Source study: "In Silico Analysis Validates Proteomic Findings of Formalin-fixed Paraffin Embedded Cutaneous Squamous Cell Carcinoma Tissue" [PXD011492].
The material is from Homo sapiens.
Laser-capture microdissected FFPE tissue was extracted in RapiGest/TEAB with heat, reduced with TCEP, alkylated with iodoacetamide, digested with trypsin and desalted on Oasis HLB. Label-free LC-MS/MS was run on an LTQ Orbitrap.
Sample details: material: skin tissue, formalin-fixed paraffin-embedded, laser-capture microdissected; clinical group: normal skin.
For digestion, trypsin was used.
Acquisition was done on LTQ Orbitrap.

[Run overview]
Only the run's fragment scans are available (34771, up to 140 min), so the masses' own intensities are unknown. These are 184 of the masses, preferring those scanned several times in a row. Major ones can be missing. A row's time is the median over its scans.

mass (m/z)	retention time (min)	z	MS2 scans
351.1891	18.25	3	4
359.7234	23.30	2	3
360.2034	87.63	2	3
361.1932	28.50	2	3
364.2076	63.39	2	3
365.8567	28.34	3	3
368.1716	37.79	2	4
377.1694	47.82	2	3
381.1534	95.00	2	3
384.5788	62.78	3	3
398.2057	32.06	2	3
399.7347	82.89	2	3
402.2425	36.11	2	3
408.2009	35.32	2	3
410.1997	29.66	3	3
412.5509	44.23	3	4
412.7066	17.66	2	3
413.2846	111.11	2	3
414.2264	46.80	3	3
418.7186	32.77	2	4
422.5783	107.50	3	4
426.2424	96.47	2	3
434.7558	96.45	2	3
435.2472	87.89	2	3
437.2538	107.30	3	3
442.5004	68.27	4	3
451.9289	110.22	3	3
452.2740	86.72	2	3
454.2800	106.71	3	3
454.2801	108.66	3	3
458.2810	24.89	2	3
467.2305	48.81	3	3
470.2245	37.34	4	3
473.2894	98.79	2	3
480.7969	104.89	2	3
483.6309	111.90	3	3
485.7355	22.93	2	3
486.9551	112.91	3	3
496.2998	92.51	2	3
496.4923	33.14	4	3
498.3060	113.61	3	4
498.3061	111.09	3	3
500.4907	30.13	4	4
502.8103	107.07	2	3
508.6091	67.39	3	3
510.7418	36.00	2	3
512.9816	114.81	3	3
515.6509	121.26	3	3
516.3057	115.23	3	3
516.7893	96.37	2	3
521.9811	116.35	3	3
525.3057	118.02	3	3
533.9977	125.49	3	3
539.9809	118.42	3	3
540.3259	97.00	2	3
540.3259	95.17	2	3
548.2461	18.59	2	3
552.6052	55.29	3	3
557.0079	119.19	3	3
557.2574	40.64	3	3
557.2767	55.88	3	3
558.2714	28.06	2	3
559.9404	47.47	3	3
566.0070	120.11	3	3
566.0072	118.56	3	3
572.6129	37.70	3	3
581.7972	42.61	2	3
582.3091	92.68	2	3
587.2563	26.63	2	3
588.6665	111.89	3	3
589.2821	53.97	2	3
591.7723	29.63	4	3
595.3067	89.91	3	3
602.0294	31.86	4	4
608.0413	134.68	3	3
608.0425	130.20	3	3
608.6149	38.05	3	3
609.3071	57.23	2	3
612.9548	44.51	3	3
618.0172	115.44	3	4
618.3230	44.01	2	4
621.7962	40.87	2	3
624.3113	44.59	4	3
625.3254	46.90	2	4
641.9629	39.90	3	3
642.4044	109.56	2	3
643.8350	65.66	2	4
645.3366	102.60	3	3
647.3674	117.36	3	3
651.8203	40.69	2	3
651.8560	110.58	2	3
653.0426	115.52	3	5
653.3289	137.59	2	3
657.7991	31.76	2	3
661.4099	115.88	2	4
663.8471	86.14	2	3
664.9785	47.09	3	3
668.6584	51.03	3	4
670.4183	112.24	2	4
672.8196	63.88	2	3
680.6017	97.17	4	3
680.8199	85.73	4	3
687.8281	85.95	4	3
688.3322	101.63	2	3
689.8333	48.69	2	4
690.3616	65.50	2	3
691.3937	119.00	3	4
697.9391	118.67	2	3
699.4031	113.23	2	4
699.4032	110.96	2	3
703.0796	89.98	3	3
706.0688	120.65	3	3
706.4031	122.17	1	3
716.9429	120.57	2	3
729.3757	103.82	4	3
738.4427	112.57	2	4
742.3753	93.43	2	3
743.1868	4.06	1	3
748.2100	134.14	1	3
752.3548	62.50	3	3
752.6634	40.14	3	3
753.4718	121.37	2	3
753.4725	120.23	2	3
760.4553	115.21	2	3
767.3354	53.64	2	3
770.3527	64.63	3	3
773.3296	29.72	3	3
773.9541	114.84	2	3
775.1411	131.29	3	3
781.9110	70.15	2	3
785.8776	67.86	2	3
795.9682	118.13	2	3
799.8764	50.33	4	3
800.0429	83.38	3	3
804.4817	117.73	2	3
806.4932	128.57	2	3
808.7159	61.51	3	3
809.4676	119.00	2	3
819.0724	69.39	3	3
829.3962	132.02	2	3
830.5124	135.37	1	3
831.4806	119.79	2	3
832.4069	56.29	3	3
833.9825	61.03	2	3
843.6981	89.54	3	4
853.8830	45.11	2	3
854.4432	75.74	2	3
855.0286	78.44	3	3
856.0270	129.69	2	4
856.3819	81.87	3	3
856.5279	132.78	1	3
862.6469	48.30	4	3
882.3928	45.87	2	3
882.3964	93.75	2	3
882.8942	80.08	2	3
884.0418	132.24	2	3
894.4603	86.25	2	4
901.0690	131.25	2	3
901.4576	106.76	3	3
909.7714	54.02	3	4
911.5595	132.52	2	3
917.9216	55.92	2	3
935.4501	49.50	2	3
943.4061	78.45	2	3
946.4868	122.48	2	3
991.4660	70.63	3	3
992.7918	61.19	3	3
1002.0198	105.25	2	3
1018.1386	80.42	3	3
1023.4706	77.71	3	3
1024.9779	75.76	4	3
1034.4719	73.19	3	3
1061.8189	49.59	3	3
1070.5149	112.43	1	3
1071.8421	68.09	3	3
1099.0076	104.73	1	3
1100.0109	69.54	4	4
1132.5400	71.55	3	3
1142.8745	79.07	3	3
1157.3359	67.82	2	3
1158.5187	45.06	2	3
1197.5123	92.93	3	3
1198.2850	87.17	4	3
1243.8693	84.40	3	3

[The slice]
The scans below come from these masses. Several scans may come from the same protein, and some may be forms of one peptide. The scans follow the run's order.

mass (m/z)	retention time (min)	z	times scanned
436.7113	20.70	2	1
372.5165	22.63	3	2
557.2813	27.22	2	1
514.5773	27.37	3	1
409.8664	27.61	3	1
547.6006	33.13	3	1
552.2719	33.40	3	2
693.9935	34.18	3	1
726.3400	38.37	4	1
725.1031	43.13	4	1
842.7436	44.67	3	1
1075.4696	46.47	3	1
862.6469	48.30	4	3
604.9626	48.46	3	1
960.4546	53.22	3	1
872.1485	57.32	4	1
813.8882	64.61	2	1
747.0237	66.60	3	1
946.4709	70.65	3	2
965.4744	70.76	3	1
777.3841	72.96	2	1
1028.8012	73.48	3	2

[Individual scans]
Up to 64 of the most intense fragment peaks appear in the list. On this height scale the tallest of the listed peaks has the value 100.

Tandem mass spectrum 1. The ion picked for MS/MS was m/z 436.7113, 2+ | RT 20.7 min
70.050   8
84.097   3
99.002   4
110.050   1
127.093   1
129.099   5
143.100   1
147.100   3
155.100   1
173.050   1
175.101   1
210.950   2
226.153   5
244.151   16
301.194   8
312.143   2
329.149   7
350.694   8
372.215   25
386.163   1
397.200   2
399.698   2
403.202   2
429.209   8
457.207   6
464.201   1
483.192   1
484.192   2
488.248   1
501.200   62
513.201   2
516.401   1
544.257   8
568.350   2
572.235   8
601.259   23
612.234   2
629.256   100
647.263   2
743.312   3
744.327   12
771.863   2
Sequence: GDRGDAGPK, probability 85%; alternatively something else, probability 15%
Protein: Collagen alpha-1(I) chain (COL1A1, P02452)
Assigned peaks: 226.153 is y2-18, 350.694 is y7^2, 399.698 is y8-17^2, 483.192 is b5-18, 501.200 is b5, 572.235 is b6, 612.234 is b7-17, 629.256 is b7

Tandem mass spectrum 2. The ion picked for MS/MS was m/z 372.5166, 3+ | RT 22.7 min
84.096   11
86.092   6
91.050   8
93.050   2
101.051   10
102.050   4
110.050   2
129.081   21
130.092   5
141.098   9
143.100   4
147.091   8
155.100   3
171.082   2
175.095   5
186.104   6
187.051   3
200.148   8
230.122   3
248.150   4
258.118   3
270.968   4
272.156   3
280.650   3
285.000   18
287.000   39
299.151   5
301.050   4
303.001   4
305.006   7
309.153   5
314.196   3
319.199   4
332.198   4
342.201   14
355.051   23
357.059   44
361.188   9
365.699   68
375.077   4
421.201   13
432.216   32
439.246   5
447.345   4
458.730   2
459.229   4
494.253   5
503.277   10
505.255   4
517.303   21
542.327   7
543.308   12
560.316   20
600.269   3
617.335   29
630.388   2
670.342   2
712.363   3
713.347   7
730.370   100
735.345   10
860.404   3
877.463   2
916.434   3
Sequence: GAAGEP(+15.99)GKAGER, probability 90%
Protein: Collagen alpha-1(I) chain (COL1A1, P02452)
Assigned peaks: 361.188 is y3, 365.699 is y7^2, 432.216 is y4, 458.730 is y9^2, 494.253 is y10^2, 560.316 is y5, 617.335 is y6, 712.363 is y7-18, 713.347 is y7-17, 730.370 is y7, 916.434 is y9

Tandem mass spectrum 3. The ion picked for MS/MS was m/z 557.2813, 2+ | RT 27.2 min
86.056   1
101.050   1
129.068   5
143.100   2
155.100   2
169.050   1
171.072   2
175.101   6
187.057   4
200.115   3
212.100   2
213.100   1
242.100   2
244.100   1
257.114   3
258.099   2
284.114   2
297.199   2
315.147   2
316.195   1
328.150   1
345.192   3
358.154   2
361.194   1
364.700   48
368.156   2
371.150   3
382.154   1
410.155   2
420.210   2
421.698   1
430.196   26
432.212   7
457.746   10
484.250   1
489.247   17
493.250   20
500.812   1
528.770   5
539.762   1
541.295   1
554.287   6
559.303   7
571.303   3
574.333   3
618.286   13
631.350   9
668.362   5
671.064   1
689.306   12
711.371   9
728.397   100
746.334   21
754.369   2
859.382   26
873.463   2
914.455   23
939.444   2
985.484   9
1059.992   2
Against scan 2, the neutral mass is about 1.98 Da lighter. Shared peaks include that scan's y4. Shifted by that mass, divided by the ion's charge: scan 2's y7 to 728.397, y7^2 to 364.700, y9 to 914.455, y9^2 to 457.746.
Sequence: GAAGEPGK(+14.02)AGER, probability 90%
Protein: Collagen alpha-1(I) chain (COL1A1, P02452)
Assigned peaks: 129.068 is b2, 364.700 is y7^2, 368.156 is b5-18, 420.210 is y8-18^2, 432.212 is y4, 457.746 is y9^2, 484.250 is y10-18^2, 493.250 is y10^2, 528.770 is y11^2, 554.287 is internal PGK(+14.02)AGE, 574.333 is y5, 631.350 is y6, 711.371 is y7-17, 728.397 is y7, 914.455 is y9, 939.444 is b11, 985.484 is y10

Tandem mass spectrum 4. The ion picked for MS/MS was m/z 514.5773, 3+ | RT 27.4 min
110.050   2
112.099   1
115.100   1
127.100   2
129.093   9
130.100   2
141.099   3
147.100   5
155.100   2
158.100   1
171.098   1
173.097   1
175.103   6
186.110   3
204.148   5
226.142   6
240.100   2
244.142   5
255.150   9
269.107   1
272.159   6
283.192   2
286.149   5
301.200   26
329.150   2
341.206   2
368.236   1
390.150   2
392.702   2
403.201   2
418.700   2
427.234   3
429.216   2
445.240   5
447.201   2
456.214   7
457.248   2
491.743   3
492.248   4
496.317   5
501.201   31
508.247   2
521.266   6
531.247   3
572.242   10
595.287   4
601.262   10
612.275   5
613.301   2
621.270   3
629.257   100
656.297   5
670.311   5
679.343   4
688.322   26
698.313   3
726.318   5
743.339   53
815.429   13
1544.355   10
Relative to scan 1, this peptide measures about 669.30 Da heavier. Recurring here: that scan's b5, b6 and b7.
Sequence: GDRGDAGPKGADGSPGK, probability 99%
Protein: Collagen alpha-1(I) chain (COL1A1, P02452)
Assigned peaks: 329.150 is b3, 418.700 is b9-18^2, 427.234 is y5-18, 445.240 is y5, 456.214 is b10^2, 457.248 is y10^2, 491.743 is b11^2, 501.201 is b5, 521.266 is y12^2, 572.242 is b6, 601.262 is a7, 612.275 is b14-18^2, 613.301 is y7-18, 621.270 is b14^2, 629.257 is b7, 670.311 is y8-18, 688.322 is y8, 698.313 is b16^2, 726.318 is b8

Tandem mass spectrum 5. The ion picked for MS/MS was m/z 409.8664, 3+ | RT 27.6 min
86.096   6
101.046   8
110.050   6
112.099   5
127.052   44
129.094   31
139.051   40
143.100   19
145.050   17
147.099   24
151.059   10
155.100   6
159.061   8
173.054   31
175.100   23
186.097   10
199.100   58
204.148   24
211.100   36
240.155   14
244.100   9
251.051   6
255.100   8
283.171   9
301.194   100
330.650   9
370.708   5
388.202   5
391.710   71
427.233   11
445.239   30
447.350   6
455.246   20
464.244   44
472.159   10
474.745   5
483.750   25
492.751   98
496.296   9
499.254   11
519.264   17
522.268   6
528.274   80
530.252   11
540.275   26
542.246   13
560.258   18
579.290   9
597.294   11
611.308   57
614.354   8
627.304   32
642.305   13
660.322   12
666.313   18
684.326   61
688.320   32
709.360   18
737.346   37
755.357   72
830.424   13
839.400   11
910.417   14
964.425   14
Sequence: GDAGPK(+14.02)GADGSPGK, probability 90%
Protein: Collagen alpha-1(I) chain (COL1A1, P02452)
Assigned peaks: 173.054 is b2, 186.097 is y4-17^2, 427.233 is y5-18, 445.239 is y5, 455.246 is y10-18^2, 464.244 is y10^2, 483.750 is y11-18^2, 492.751 is y11^2, 519.264 is y12-18^2, 522.268 is b6-18, 528.274 is y12^2, 540.275 is b6, 542.246 is y6-18, 560.258 is y6, 579.290 is b7-18, 597.294 is b7, 688.320 is y8, 830.424 is y9

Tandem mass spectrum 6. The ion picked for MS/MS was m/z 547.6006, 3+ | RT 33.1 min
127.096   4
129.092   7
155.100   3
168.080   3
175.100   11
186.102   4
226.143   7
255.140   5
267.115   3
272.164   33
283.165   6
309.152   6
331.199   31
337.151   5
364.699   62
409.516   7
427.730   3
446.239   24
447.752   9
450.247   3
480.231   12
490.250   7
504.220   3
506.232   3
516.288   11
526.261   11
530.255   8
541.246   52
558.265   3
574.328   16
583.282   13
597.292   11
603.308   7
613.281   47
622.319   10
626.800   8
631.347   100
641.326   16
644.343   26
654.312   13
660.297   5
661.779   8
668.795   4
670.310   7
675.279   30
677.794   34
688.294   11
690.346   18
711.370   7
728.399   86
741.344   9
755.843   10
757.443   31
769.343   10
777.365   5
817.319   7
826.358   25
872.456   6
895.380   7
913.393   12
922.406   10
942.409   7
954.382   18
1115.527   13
Sequence: GDAGPKGADGSPGKDGVR, probability 99%
Protein: Collagen alpha-1(I) chain (COL1A1, P02452)
Assigned peaks: 364.699 is y7^2, 427.730 is y9-18^2, 446.239 is y4, 490.250 is y16^3, 526.261 is b6, 558.265 is y12^2, 574.328 is y5, 583.282 is b7, 622.319 is y13^2, 631.347 is y6, 654.312 is b8, 690.346 is y15-18^2, 711.370 is y7-17, 728.399 is y7, 741.344 is a9, 769.343 is b9, 826.358 is b10, 872.456 is y9, 895.380 is b11-18, 913.393 is b11, 1115.527 is y12

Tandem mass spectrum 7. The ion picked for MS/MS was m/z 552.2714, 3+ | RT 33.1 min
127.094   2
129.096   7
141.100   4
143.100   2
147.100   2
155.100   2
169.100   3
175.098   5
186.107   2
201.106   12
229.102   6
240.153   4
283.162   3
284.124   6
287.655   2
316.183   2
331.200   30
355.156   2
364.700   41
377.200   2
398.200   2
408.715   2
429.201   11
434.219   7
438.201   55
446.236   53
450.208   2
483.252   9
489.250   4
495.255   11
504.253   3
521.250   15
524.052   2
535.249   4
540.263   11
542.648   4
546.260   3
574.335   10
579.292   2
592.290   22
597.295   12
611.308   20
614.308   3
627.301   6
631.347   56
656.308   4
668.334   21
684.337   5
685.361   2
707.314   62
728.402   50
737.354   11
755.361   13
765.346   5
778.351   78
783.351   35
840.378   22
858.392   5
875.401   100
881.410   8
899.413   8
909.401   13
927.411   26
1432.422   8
Sequence: unidentified

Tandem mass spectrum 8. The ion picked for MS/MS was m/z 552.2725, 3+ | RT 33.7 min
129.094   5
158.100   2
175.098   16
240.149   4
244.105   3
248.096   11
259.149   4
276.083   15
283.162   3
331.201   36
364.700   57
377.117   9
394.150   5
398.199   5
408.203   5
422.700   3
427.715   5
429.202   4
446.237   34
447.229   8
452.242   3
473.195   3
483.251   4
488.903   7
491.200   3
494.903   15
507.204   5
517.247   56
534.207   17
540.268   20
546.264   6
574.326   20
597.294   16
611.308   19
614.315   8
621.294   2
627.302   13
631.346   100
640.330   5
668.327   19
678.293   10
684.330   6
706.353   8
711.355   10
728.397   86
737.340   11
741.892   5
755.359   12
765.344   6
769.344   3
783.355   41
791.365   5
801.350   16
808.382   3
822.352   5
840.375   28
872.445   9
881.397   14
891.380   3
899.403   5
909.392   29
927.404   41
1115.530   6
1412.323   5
Compared with scan 6, the neutral mass is about 14.02 Da heavier. Shared peaks include that scan's y4, y5, y6, y7, y7^2, y9 and y12. Shifted by that mass: that scan's b6 to 540.268, b7 to 597.294, b8 to 668.327, b9 to 783.355, b10 to 840.375.
Sequence: GDAGPK(+14.02)GADGSPGKDGVR, probability 85%; alternatively something else, probability 15%
Protein: Collagen alpha-1(I) chain (COL1A1, P02452)
Assigned peaks: 331.201 is y3, 364.700 is y7^2, 398.199 is internal PGKD, 427.715 is y9-18^2, 429.202 is y4-17, 446.237 is y4, 483.251 is internal PK(+14.02)GAD, 540.268 is b6, 546.264 is prec-18^3, 574.326 is y5, 597.294 is b7, 614.315 is y6-17, 631.346 is y6, 640.330 is a8, 668.327 is b8, 706.353 is y15^2, 728.397 is y7, 755.359 is a9, 765.344 is b9-18, 783.355 is b9, 822.352 is b10-18, 840.375 is b10, 872.445 is y9, 909.392 is b11-18, 927.404 is b11, 1115.530 is y12

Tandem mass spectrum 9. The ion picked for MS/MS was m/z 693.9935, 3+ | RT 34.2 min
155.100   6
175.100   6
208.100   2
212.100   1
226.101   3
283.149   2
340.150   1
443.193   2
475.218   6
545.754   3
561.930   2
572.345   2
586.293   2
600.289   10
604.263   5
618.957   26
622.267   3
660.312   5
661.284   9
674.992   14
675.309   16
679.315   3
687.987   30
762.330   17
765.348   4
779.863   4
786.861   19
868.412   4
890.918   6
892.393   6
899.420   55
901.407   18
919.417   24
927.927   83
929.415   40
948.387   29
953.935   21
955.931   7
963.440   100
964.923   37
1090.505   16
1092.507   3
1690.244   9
Sequence: GPAGPQGPRGDK(+14.02)GETGEQGDR, probability 90%
Protein: Collagen alpha-1(I) chain (COL1A1, P02452)
Assigned peaks: 475.218 is y4, 545.754 is y10^2, 586.293 is b13-18^2, 604.263 is y5, 618.957 is y18^3, 661.284 is y6, 687.987 is prec-18^3, 762.330 is y7, 786.861 is y15^2, 890.918 is y17-17^2, 899.420 is y17^2, 919.417 is y18-17^2, 927.927 is y18^2, 948.387 is y9, 963.440 is y19^2, 1090.505 is y10

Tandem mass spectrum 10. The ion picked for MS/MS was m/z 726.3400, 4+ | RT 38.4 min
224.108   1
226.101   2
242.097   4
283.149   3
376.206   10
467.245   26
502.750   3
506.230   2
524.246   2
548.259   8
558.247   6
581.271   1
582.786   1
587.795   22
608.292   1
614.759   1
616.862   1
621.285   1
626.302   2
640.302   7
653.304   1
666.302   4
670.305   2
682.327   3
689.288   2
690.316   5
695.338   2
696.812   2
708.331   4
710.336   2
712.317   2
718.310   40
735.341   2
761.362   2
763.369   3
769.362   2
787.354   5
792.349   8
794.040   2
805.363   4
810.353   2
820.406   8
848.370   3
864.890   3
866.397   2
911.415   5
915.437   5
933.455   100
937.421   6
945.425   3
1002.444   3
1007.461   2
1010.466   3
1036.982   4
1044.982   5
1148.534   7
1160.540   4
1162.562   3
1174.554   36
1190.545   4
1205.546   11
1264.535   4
Sequence: GPSGPQGPGGPP(+15.99)GPKGNSGEP(+15.99)GAP(+15.99)GSKGDTGAK, probability 35%; alternatively something else, probability 65%
Protein: Collagen alpha-1(I) chain (COL1A1, P02452), if the peptide is right
Assigned peaks: 502.750 is y11^2, 506.230 is b6-18, 524.246 is b6, 548.259 is y6, 558.247 is internal P(+15.99)GSKGD, 581.271 is b7, 587.795 is y13^2, 718.310 is b9-17, 735.341 is b9, 792.349 is b10, 820.406 is y9, 864.890 is b20^2, 915.437 is y10-18, 933.455 is y10, 1002.444 is b12, 1007.461 is y22^2, 1174.554 is y13

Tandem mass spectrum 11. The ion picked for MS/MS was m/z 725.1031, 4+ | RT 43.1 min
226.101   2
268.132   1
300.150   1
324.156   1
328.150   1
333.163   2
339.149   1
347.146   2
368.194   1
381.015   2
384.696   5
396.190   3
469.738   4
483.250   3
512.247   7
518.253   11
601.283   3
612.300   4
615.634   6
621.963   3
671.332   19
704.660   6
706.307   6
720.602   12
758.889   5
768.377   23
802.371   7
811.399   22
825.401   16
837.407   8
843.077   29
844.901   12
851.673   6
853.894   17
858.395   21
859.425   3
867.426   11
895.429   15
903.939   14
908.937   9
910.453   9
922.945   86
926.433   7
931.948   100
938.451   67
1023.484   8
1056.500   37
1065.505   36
Sequence: EGGKGPRGETGPAGRP(+15.99)GEVGPP(+15.99)GPP(+15.99)GPAGEK, probability 35%; alternatively something else, probability 65%
Protein: Collagen alpha-1(I) chain (COL1A1, P02452), if the peptide is right
Assigned peaks: 333.163 is b7-17^2, 384.696 is y8^2, 483.250 is y5-18, 518.253 is y11^2, 671.332 is y7, 720.602 is prec-18^4, 768.377 is y8, 825.401 is y9, 844.901 is b18-18^2, 853.894 is b18^2, 922.945 is b20-18^2, 931.948 is b20^2, 938.451 is y10, 1056.500 is b23-18^2, 1065.505 is b23^2

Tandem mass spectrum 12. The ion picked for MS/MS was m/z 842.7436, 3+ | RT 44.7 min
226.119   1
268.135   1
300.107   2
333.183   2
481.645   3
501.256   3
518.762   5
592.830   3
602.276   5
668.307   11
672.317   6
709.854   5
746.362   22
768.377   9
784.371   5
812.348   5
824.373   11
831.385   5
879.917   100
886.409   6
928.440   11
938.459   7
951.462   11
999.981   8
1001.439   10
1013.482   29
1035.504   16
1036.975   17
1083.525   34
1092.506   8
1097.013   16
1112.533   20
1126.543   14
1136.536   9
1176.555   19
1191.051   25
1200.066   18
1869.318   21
Sequence: GPRGETGPAGRP(+15.99)GEVGPP(+15.99)GPP(+15.99)GPAGEK, probability 40%; alternatively something else, probability 60%
Protein: Collagen alpha-1(I) chain (COL1A1, P02452), if the peptide is right
Assigned peaks: 226.119 is internal GPA, 333.183 is y3, 501.256 is y5, 518.762 is b11^2, 668.307 is b14^2, 746.362 is b16^2, 768.377 is y8, 879.917 is b19^2, 928.440 is b20^2, 938.459 is y10, 1013.482 is b22^2, 1035.504 is y11, 1092.506 is y12

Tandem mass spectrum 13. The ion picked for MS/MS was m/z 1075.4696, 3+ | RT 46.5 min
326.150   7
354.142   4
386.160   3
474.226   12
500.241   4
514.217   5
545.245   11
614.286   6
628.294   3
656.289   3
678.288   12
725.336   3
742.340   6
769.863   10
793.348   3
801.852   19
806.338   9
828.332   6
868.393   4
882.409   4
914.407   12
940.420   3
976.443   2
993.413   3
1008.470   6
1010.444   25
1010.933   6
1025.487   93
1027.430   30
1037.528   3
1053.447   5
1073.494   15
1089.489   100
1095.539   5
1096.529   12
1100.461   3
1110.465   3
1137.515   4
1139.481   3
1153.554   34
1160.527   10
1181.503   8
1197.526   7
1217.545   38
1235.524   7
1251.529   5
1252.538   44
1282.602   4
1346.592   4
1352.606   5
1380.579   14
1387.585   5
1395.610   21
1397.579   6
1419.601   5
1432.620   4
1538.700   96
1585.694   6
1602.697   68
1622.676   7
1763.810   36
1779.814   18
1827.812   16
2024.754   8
Sequence: GANGAP(+15.99)GNDGAKGDAGAPGAP(+15.99)GSQGAP(+15.99)GLQGM(+15.99)P(+15.99)GER, probability 25%; alternatively something else, probability 75%
Protein: Collagen alpha-1(I) chain (COL1A1, P02452), if the peptide is right
Assigned peaks: 354.142 is b5-17, 474.226 is y4, 514.217 is internal P(+15.99)GSQGA, 545.245 is y10^2, 614.286 is y6-64, 678.288 is y6, 742.340 is y7-64, 793.348 is y16-17^2, 801.852 is y16^2, 806.338 is y7, 882.409 is y19-64^2, 914.407 is y19^2, 976.443 is y9, 1025.487 is y10-64, 1089.489 is y10, 1096.529 is y11-64, 1153.554 is y12-64, 1160.527 is y11, 1217.545 is y12, 1251.529 is b15-18, 1380.579 is b17-17, 1397.579 is b17, 1432.620 is y14, 1538.700 is y16-64, 1585.694 is y16-17, 1602.697 is y16, 1622.676 is b20, 1763.810 is y19-64, 1827.812 is y19

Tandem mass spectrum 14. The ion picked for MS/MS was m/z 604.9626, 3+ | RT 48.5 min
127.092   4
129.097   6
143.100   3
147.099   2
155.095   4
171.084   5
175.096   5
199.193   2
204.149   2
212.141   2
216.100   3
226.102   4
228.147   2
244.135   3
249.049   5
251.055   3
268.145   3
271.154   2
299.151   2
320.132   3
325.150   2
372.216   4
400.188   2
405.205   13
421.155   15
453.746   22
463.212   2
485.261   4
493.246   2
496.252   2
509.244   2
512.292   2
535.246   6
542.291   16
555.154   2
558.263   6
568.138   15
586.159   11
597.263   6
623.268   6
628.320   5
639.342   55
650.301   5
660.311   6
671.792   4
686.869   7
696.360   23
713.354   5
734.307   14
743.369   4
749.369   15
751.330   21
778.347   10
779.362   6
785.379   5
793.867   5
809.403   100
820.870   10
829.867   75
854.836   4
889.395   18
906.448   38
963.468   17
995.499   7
Sequence: VGPP(+15.99)GPSGNAGPP(+15.99)GPP(+15.99)GPAGK, probability 35%; alternatively something else, probability 65%
Protein: Collagen alpha-1(I) chain (COL1A1, P02452), if the peptide is right
Assigned peaks: 325.150 is internal GPP(+15.99)G, 372.216 is y4, 405.205 is y9^2, 453.746 is y10^2, 509.244 is y12-17^2, 535.246 is internal PP(+15.99)GPP(+15.99)G, 542.291 is y6, 639.342 is y7, 696.360 is y8, 779.362 is b9, 809.403 is y9, 889.395 is b11-18, 906.448 is y10, 963.468 is y11

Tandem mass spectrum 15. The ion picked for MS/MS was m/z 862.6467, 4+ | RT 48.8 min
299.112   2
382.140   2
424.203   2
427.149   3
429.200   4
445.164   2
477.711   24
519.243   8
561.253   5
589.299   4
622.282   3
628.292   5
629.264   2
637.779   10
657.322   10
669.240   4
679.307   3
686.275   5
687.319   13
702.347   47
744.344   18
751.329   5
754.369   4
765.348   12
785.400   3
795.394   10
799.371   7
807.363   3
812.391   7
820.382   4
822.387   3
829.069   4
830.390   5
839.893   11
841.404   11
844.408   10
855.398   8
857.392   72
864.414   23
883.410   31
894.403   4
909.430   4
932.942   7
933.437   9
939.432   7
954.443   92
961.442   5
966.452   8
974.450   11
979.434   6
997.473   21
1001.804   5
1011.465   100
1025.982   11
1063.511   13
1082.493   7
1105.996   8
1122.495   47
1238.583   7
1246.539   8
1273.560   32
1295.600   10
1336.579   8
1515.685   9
Sequence: GNSGEP(+15.99)GAP(+15.99)GSKGDTGAKGEP(+15.99)GPVGVQGPP(+15.99)GPAGEEGK, probability 30%; alternatively GNSGEP(+15.99)GAPGSKGDTGAKGEP(+15.99)GP(+15.99)VGVQGPP(+15.99)GPAGEEGK, probability 5%; alternatively something else, probability 65%
The peaks do not settle the modification site.
Protein: Collagen alpha-1(I) chain (COL1A1, P02452), if the peptide is right
Assigned peaks (top candidate): 427.149 is b5-18, 429.200 is y9^2, 445.164 is b5, 669.240 is b8-17, 687.319 is y7, 744.344 is y8, 857.392 is y9, 954.443 is y10, 1001.804 is y33^3, 1011.465 is y11, 1122.495 is y12-17, 1238.583 is y13, 1295.600 is y14

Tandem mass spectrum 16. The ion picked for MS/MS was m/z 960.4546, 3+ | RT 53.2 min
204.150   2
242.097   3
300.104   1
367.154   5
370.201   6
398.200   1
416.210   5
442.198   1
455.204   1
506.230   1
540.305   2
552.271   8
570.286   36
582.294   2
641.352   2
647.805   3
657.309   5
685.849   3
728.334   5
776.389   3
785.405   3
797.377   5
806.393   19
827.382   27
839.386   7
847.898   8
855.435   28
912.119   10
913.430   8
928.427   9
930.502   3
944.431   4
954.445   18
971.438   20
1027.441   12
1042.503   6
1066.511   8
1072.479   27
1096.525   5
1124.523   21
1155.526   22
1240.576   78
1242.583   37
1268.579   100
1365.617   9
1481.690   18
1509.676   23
Sequence: GSP(+15.99)GEAGRP(+15.99)GEAGLP(+15.99)GAKGLTGSP(+15.99)GSPGPDGK, probability 35%; alternatively something else, probability 65%
Protein: Collagen alpha-1(I) chain (COL1A1, P02452), if the peptide is right
Assigned peaks: 398.200 is y4-18, 416.210 is y4, 540.305 is internal P(+15.99)GAKGL, 552.271 is y6-18, 570.286 is y6, 657.309 is y7, 685.849 is y15^2, 728.334 is b8, 797.377 is y18-18^2, 806.393 is y18^2, 827.382 is y9, 839.386 is b19-17^2, 847.898 is b19^2, 954.445 is prec-18^3, 971.438 is y11, 1027.441 is b11, 1072.479 is y12, 1155.526 is b26^2, 1240.576 is a14, 1242.583 is y14, 1268.579 is b14, 1481.690 is y17-17, 1509.676 is b17

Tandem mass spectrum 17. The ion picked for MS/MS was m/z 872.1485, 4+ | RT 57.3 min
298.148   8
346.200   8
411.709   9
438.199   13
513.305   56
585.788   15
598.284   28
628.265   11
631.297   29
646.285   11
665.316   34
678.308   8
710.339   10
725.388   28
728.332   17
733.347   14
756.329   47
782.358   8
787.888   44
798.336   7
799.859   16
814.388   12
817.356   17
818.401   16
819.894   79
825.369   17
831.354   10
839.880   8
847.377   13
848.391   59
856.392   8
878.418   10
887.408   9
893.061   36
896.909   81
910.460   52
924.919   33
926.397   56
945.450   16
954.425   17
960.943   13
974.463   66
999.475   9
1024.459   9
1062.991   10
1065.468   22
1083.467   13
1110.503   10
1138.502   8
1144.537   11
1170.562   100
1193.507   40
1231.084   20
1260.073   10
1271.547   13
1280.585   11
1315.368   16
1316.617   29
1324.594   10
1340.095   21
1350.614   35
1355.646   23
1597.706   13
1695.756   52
Sequence: GAP(+15.99)GDRGEP(+15.99)GPP(+15.99)GPAGFAGPPGADGQPGAKGEP(+15.99)GDAGAK, probability 35%; alternatively something else, probability 65%
Protein: Collagen alpha-1(I) chain (COL1A1, P02452), if the peptide is right
Assigned peaks: 346.200 is y4, 585.788 is y13^2, 598.284 is y20^3, 628.265 is internal P(+15.99)GDRGE, 631.297 is y7, 756.329 is b8, 799.859 is y18^2, 817.356 is y9, 839.880 is y19-17^2, 847.377 is b19^2, 848.391 is y19^2, 887.408 is b20-17^2, 896.909 is y20^2, 926.397 is b10, 945.450 is y10, 960.943 is y22^2, 999.475 is y11-17, 1062.991 is y24^2, 1138.502 is y26-17^2, 1170.562 is y13, 1193.507 is b13, 1280.585 is y29^2, 1355.646 is y15, 1597.706 is b36-17^2, 1695.756 is y19

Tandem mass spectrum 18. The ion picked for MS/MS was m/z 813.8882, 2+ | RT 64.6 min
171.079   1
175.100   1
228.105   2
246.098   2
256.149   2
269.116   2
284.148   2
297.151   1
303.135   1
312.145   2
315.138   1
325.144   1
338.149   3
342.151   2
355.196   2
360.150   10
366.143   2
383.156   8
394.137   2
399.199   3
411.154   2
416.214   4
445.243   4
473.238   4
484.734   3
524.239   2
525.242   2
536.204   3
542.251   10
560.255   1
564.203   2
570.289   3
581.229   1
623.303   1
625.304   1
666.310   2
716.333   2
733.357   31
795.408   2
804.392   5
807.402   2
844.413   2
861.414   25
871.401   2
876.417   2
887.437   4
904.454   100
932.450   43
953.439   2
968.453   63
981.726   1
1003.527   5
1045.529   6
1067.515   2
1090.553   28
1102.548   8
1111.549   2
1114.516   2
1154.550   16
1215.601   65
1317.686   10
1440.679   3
Sequence: (+57.02)-STGGISVPGPM(+15.99)GPSGPR, probability 55%; alternatively (+57.02)-STGGISVPGP(+15.99)MGPSGPR, probability 10%; alternatively (+57.02)-STGGISVP(+15.99)GPMGPSGPR, probability 5%; alternatively something else, probability 30%
The peaks do not settle the modification site.
Protein: Collagen alpha-1(I) chain (COL1A1, P02452), if the peptide is right
Assigned peaks (top candidate): 303.135 is b3, 360.150 is b4, 399.199 is y4-17, 416.214 is y4, 473.238 is b5, 484.734 is y10^2, 542.251 is b6-18, 560.255 is b6, 570.289 is y6, 733.357 is y16-17^2, 795.408 is b9-18, 807.402 is y9-64, 871.401 is y9, 904.454 is y10-64, 968.453 is y10, 1003.527 is y11-64, 1067.515 is y11, 1090.553 is y12-64, 1114.516 is b12, 1154.550 is y12, 1317.686 is y15-64

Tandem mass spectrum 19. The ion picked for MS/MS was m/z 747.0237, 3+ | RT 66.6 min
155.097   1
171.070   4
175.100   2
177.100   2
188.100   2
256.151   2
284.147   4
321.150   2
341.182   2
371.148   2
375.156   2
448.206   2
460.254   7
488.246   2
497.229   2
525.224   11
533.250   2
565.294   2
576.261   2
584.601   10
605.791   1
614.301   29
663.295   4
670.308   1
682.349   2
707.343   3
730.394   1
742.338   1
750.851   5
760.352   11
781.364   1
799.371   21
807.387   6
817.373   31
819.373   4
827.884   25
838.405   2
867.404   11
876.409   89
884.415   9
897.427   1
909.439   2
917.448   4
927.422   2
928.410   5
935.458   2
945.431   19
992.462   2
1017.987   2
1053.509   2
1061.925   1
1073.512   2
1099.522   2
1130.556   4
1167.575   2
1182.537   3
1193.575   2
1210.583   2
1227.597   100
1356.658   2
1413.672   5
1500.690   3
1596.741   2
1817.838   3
Sequence: GFP(+15.99)GLPGPSGEPGKQGPSGASGER, probability 70%; alternatively something else, probability 30%
Protein: Collagen alpha-1(I) chain (COL1A1, P02452), if the peptide is right
Assigned peaks: 177.100 is a2, 448.206 is y4, 460.254 is a5, 488.246 is b5, 525.224 is internal PGPSGE, 576.261 is y6, 605.791 is y13-17^2, 614.301 is y13^2, 663.295 is y7, 670.308 is y14-17^2, 707.343 is y15^2, 742.338 is y8-18, 750.851 is y16^2, 760.352 is y8, 799.371 is y17^2, 817.373 is y9, 819.373 is y18-17^2, 827.884 is y18^2, 867.404 is y19-18^2, 876.409 is y19^2, 927.422 is y10-18, 928.410 is y10-17, 945.431 is y10, 1017.987 is y22^2, 1073.512 is y11, 1130.556 is y12, 1210.583 is y13-17, 1227.597 is y13, 1356.658 is y14, 1413.672 is y15, 1500.690 is y16

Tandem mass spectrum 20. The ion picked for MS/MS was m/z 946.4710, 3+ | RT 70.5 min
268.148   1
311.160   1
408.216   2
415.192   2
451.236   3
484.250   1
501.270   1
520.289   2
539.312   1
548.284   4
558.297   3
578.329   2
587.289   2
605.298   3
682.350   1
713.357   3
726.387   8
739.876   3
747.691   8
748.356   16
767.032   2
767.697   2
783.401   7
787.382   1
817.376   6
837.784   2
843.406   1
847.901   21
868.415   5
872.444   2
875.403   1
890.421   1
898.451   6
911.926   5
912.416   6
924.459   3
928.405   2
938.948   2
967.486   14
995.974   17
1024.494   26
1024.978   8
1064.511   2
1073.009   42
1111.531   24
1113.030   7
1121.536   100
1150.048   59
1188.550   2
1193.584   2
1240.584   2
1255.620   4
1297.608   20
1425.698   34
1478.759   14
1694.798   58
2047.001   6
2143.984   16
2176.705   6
Sequence: GLTGPIGPPGPAGAPGDKGESGPSGPAGPTGAR, probability 99%
Protein: Collagen alpha-1(I) chain (COL1A1, P02452)
Assigned peaks: 408.216 is b5-18, 484.250 is y11^2, 501.270 is y5, 539.312 is b6, 558.297 is y6, 578.329 is b7-18, 713.357 is y16^2, 726.387 is y8, 783.401 is y9, 847.901 is y19^2, 898.451 is b21-18^2, 911.926 is y21^2, 938.948 is y22-17^2, 967.486 is y11, 995.974 is y23^2, 1024.494 is y24^2, 1064.511 is y25-17^2, 1073.009 is y25^2, 1111.531 is y13, 1113.030 is y26-17^2, 1121.536 is y26^2, 1150.048 is y27^2, 1240.584 is y14, 1297.608 is y15, 1425.698 is y16, 1694.798 is y19

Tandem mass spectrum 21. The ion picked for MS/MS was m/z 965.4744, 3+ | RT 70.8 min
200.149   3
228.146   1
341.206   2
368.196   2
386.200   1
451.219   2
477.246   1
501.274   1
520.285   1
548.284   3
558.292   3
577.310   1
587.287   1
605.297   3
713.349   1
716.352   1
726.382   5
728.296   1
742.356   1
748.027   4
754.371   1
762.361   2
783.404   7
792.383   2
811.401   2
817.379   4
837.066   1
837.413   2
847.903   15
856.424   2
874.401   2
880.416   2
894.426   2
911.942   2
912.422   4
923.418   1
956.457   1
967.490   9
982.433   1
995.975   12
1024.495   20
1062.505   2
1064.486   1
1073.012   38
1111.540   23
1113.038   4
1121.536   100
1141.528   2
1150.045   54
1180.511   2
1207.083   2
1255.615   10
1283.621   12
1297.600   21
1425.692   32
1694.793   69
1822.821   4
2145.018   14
Against scan 20, this peptide measures about 57.01 Da heavier. The peaks in common include that scan's y19, y19^2, y21^2, y23^2, y24^2, y25^2, y26^2 and y27^2.
Sequence: (+57.02)-GLTGPIGPPGPAGAPGDKGESGPSGPAGPTGAR, probability 55%; alternatively something else, probability 45%
Protein: Collagen alpha-1(I) chain (COL1A1, P02452), if the peptide is right
Assigned peaks: 228.146 is y2-18, 386.200 is b4, 501.274 is y5, 558.292 is y6, 713.349 is y16^2, 726.382 is y8, 762.361 is y17-17^2, 783.404 is y9, 847.903 is y19^2, 911.942 is y21^2, 967.490 is y11, 995.975 is y23^2, 1024.495 is y24^2, 1064.486 is y25-17^2, 1073.012 is y25^2, 1111.540 is y13, 1121.536 is y26^2, 1141.528 is y27-17^2, 1150.045 is y27^2, 1283.621 is y30^2, 1297.600 is y15, 1425.692 is y16, 1694.793 is y19, 2145.018 is y25

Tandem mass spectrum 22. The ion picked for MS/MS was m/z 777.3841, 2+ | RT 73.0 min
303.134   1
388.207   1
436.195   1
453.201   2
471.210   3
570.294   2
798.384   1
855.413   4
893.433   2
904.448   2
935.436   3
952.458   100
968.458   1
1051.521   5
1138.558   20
Sequence: STGGISVPGPMGPSGPR, probability 90%
Protein: Collagen alpha-1(I) chain (COL1A1, P02452)
Assigned peaks: 303.134 is b4, 570.294 is y6, 798.384 is y8, 855.413 is y9, 935.436 is y10-17, 952.458 is y10, 1051.521 is y11, 1138.558 is b13

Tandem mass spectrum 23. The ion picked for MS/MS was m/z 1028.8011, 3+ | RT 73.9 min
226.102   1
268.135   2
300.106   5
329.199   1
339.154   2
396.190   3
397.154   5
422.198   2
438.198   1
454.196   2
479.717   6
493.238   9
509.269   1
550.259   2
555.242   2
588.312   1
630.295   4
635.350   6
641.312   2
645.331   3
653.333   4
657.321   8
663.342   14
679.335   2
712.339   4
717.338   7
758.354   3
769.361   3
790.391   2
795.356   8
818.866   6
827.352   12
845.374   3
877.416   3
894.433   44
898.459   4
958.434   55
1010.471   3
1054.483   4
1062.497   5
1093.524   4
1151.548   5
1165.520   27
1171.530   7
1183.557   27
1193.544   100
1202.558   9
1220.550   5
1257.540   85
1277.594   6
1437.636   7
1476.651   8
Sequence: GLP(+15.99)GPPGAPGPQGFQGPP(+15.99)GEP(+15.99)GEP(+15.99)GASGPM(+15.99)GPR, probability 35%; alternatively something else, probability 65%
Protein: Collagen alpha-1(I) chain (COL1A1, P02452), if the peptide is right
Assigned peaks: 329.199 is y3, 422.198 is internal P(+15.99)GPPG, 479.717 is y10^2, 493.238 is internal P(+15.99)GPPGA, 630.295 is y6, 635.350 is a8, 645.331 is b8-18, 653.333 is y7-64, 663.342 is b8, 717.338 is y7, 795.356 is y17-64^2, 827.352 is y17^2, 845.374 is y9, 894.433 is y10-64, 958.434 is y10, 1193.544 is y13-64, 1257.540 is y13

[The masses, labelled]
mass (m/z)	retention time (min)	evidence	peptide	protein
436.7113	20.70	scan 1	GDRGDAGPK	COL1A1
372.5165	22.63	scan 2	GAAGEP(+15.99)GKAGER	COL1A1
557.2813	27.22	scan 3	GAAGEPGK(+14.02)AGER	COL1A1
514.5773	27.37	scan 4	GDRGDAGPKGADGSPGK	COL1A1
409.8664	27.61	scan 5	GDAGPK(+14.02)GADGSPGK	COL1A1
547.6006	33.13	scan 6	GDAGPKGADGSPGKDGVR	COL1A1
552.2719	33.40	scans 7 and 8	GDAGPK(+14.02)GADGSPGKDGVR	COL1A1
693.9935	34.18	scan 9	GPAGPQGPRGDK(+14.02)GETGEQGDR	COL1A1
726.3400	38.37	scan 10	GPSGPQGPGGPP(+15.99)GPKGNSGEP(+15.99)GAP(+15.99)GSKGDTGAK (only a guess)	COL1A1, if the peptide is right
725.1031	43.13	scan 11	EGGKGPRGETGPAGRP(+15.99)GEVGPP(+15.99)GPP(+15.99)GPAGEK (only a guess)	COL1A1, if the peptide is right
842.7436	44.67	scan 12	GPRGETGPAGRP(+15.99)GEVGPP(+15.99)GPP(+15.99)GPAGEK (only a guess)	COL1A1, if the peptide is right
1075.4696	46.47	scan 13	GANGAP(+15.99)GNDGAKGDAGAPGAP(+15.99)GSQGAP(+15.99)GLQGM(+15.99)P(+15.99)GER (only a guess)	COL1A1, if the peptide is right
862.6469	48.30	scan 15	GNSGEP(+15.99)GAP(+15.99)GSKGDTGAKGEP(+15.99)GPVGVQGPP(+15.99)GPAGEEGK (only a guess)	COL1A1, if the peptide is right
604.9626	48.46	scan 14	VGPP(+15.99)GPSGNAGPP(+15.99)GPP(+15.99)GPAGK (only a guess)	COL1A1, if the peptide is right
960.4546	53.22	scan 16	GSP(+15.99)GEAGRP(+15.99)GEAGLP(+15.99)GAKGLTGSP(+15.99)GSPGPDGK (only a guess)	COL1A1, if the peptide is right
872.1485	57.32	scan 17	GAP(+15.99)GDRGEP(+15.99)GPP(+15.99)GPAGFAGPPGADGQPGAKGEP(+15.99)GDAGAK (only a guess)	COL1A1, if the peptide is right
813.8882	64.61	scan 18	(+57.02)-STGGISVPGPM(+15.99)GPSGPR (uncertain)	COL1A1, if the peptide is right
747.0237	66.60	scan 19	GFP(+15.99)GLPGPSGEPGKQGPSGASGER (uncertain)	COL1A1, if the peptide is right
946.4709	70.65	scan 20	GLTGPIGPPGPAGAPGDKGESGPSGPAGPTGAR	COL1A1
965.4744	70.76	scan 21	(+57.02)-GLTGPIGPPGPAGAPGDKGESGPSGPAGPTGAR (uncertain)	COL1A1, if the peptide is right
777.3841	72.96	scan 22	STGGISVPGPMGPSGPR	COL1A1
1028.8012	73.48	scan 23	GLP(+15.99)GPPGAPGPQGFQGPP(+15.99)GEP(+15.99)GEP(+15.99)GASGPM(+15.99)GPR (only a guess)	COL1A1, if the peptide is right

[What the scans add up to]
- Scans 1, 2, 3, 4, 5, 6, 8, 9, 20 and 22: 8 peptides of Collagen alpha-1(I) chain (COL1A1, P02452). These scans cover residues 171-187, 587-598, 743-796 and 1085-1105 of its 1464 residues. Scans 10, 11, 12, 13, 14, 15, 16, 17, 18, 19, 21 and 23 may belong here too.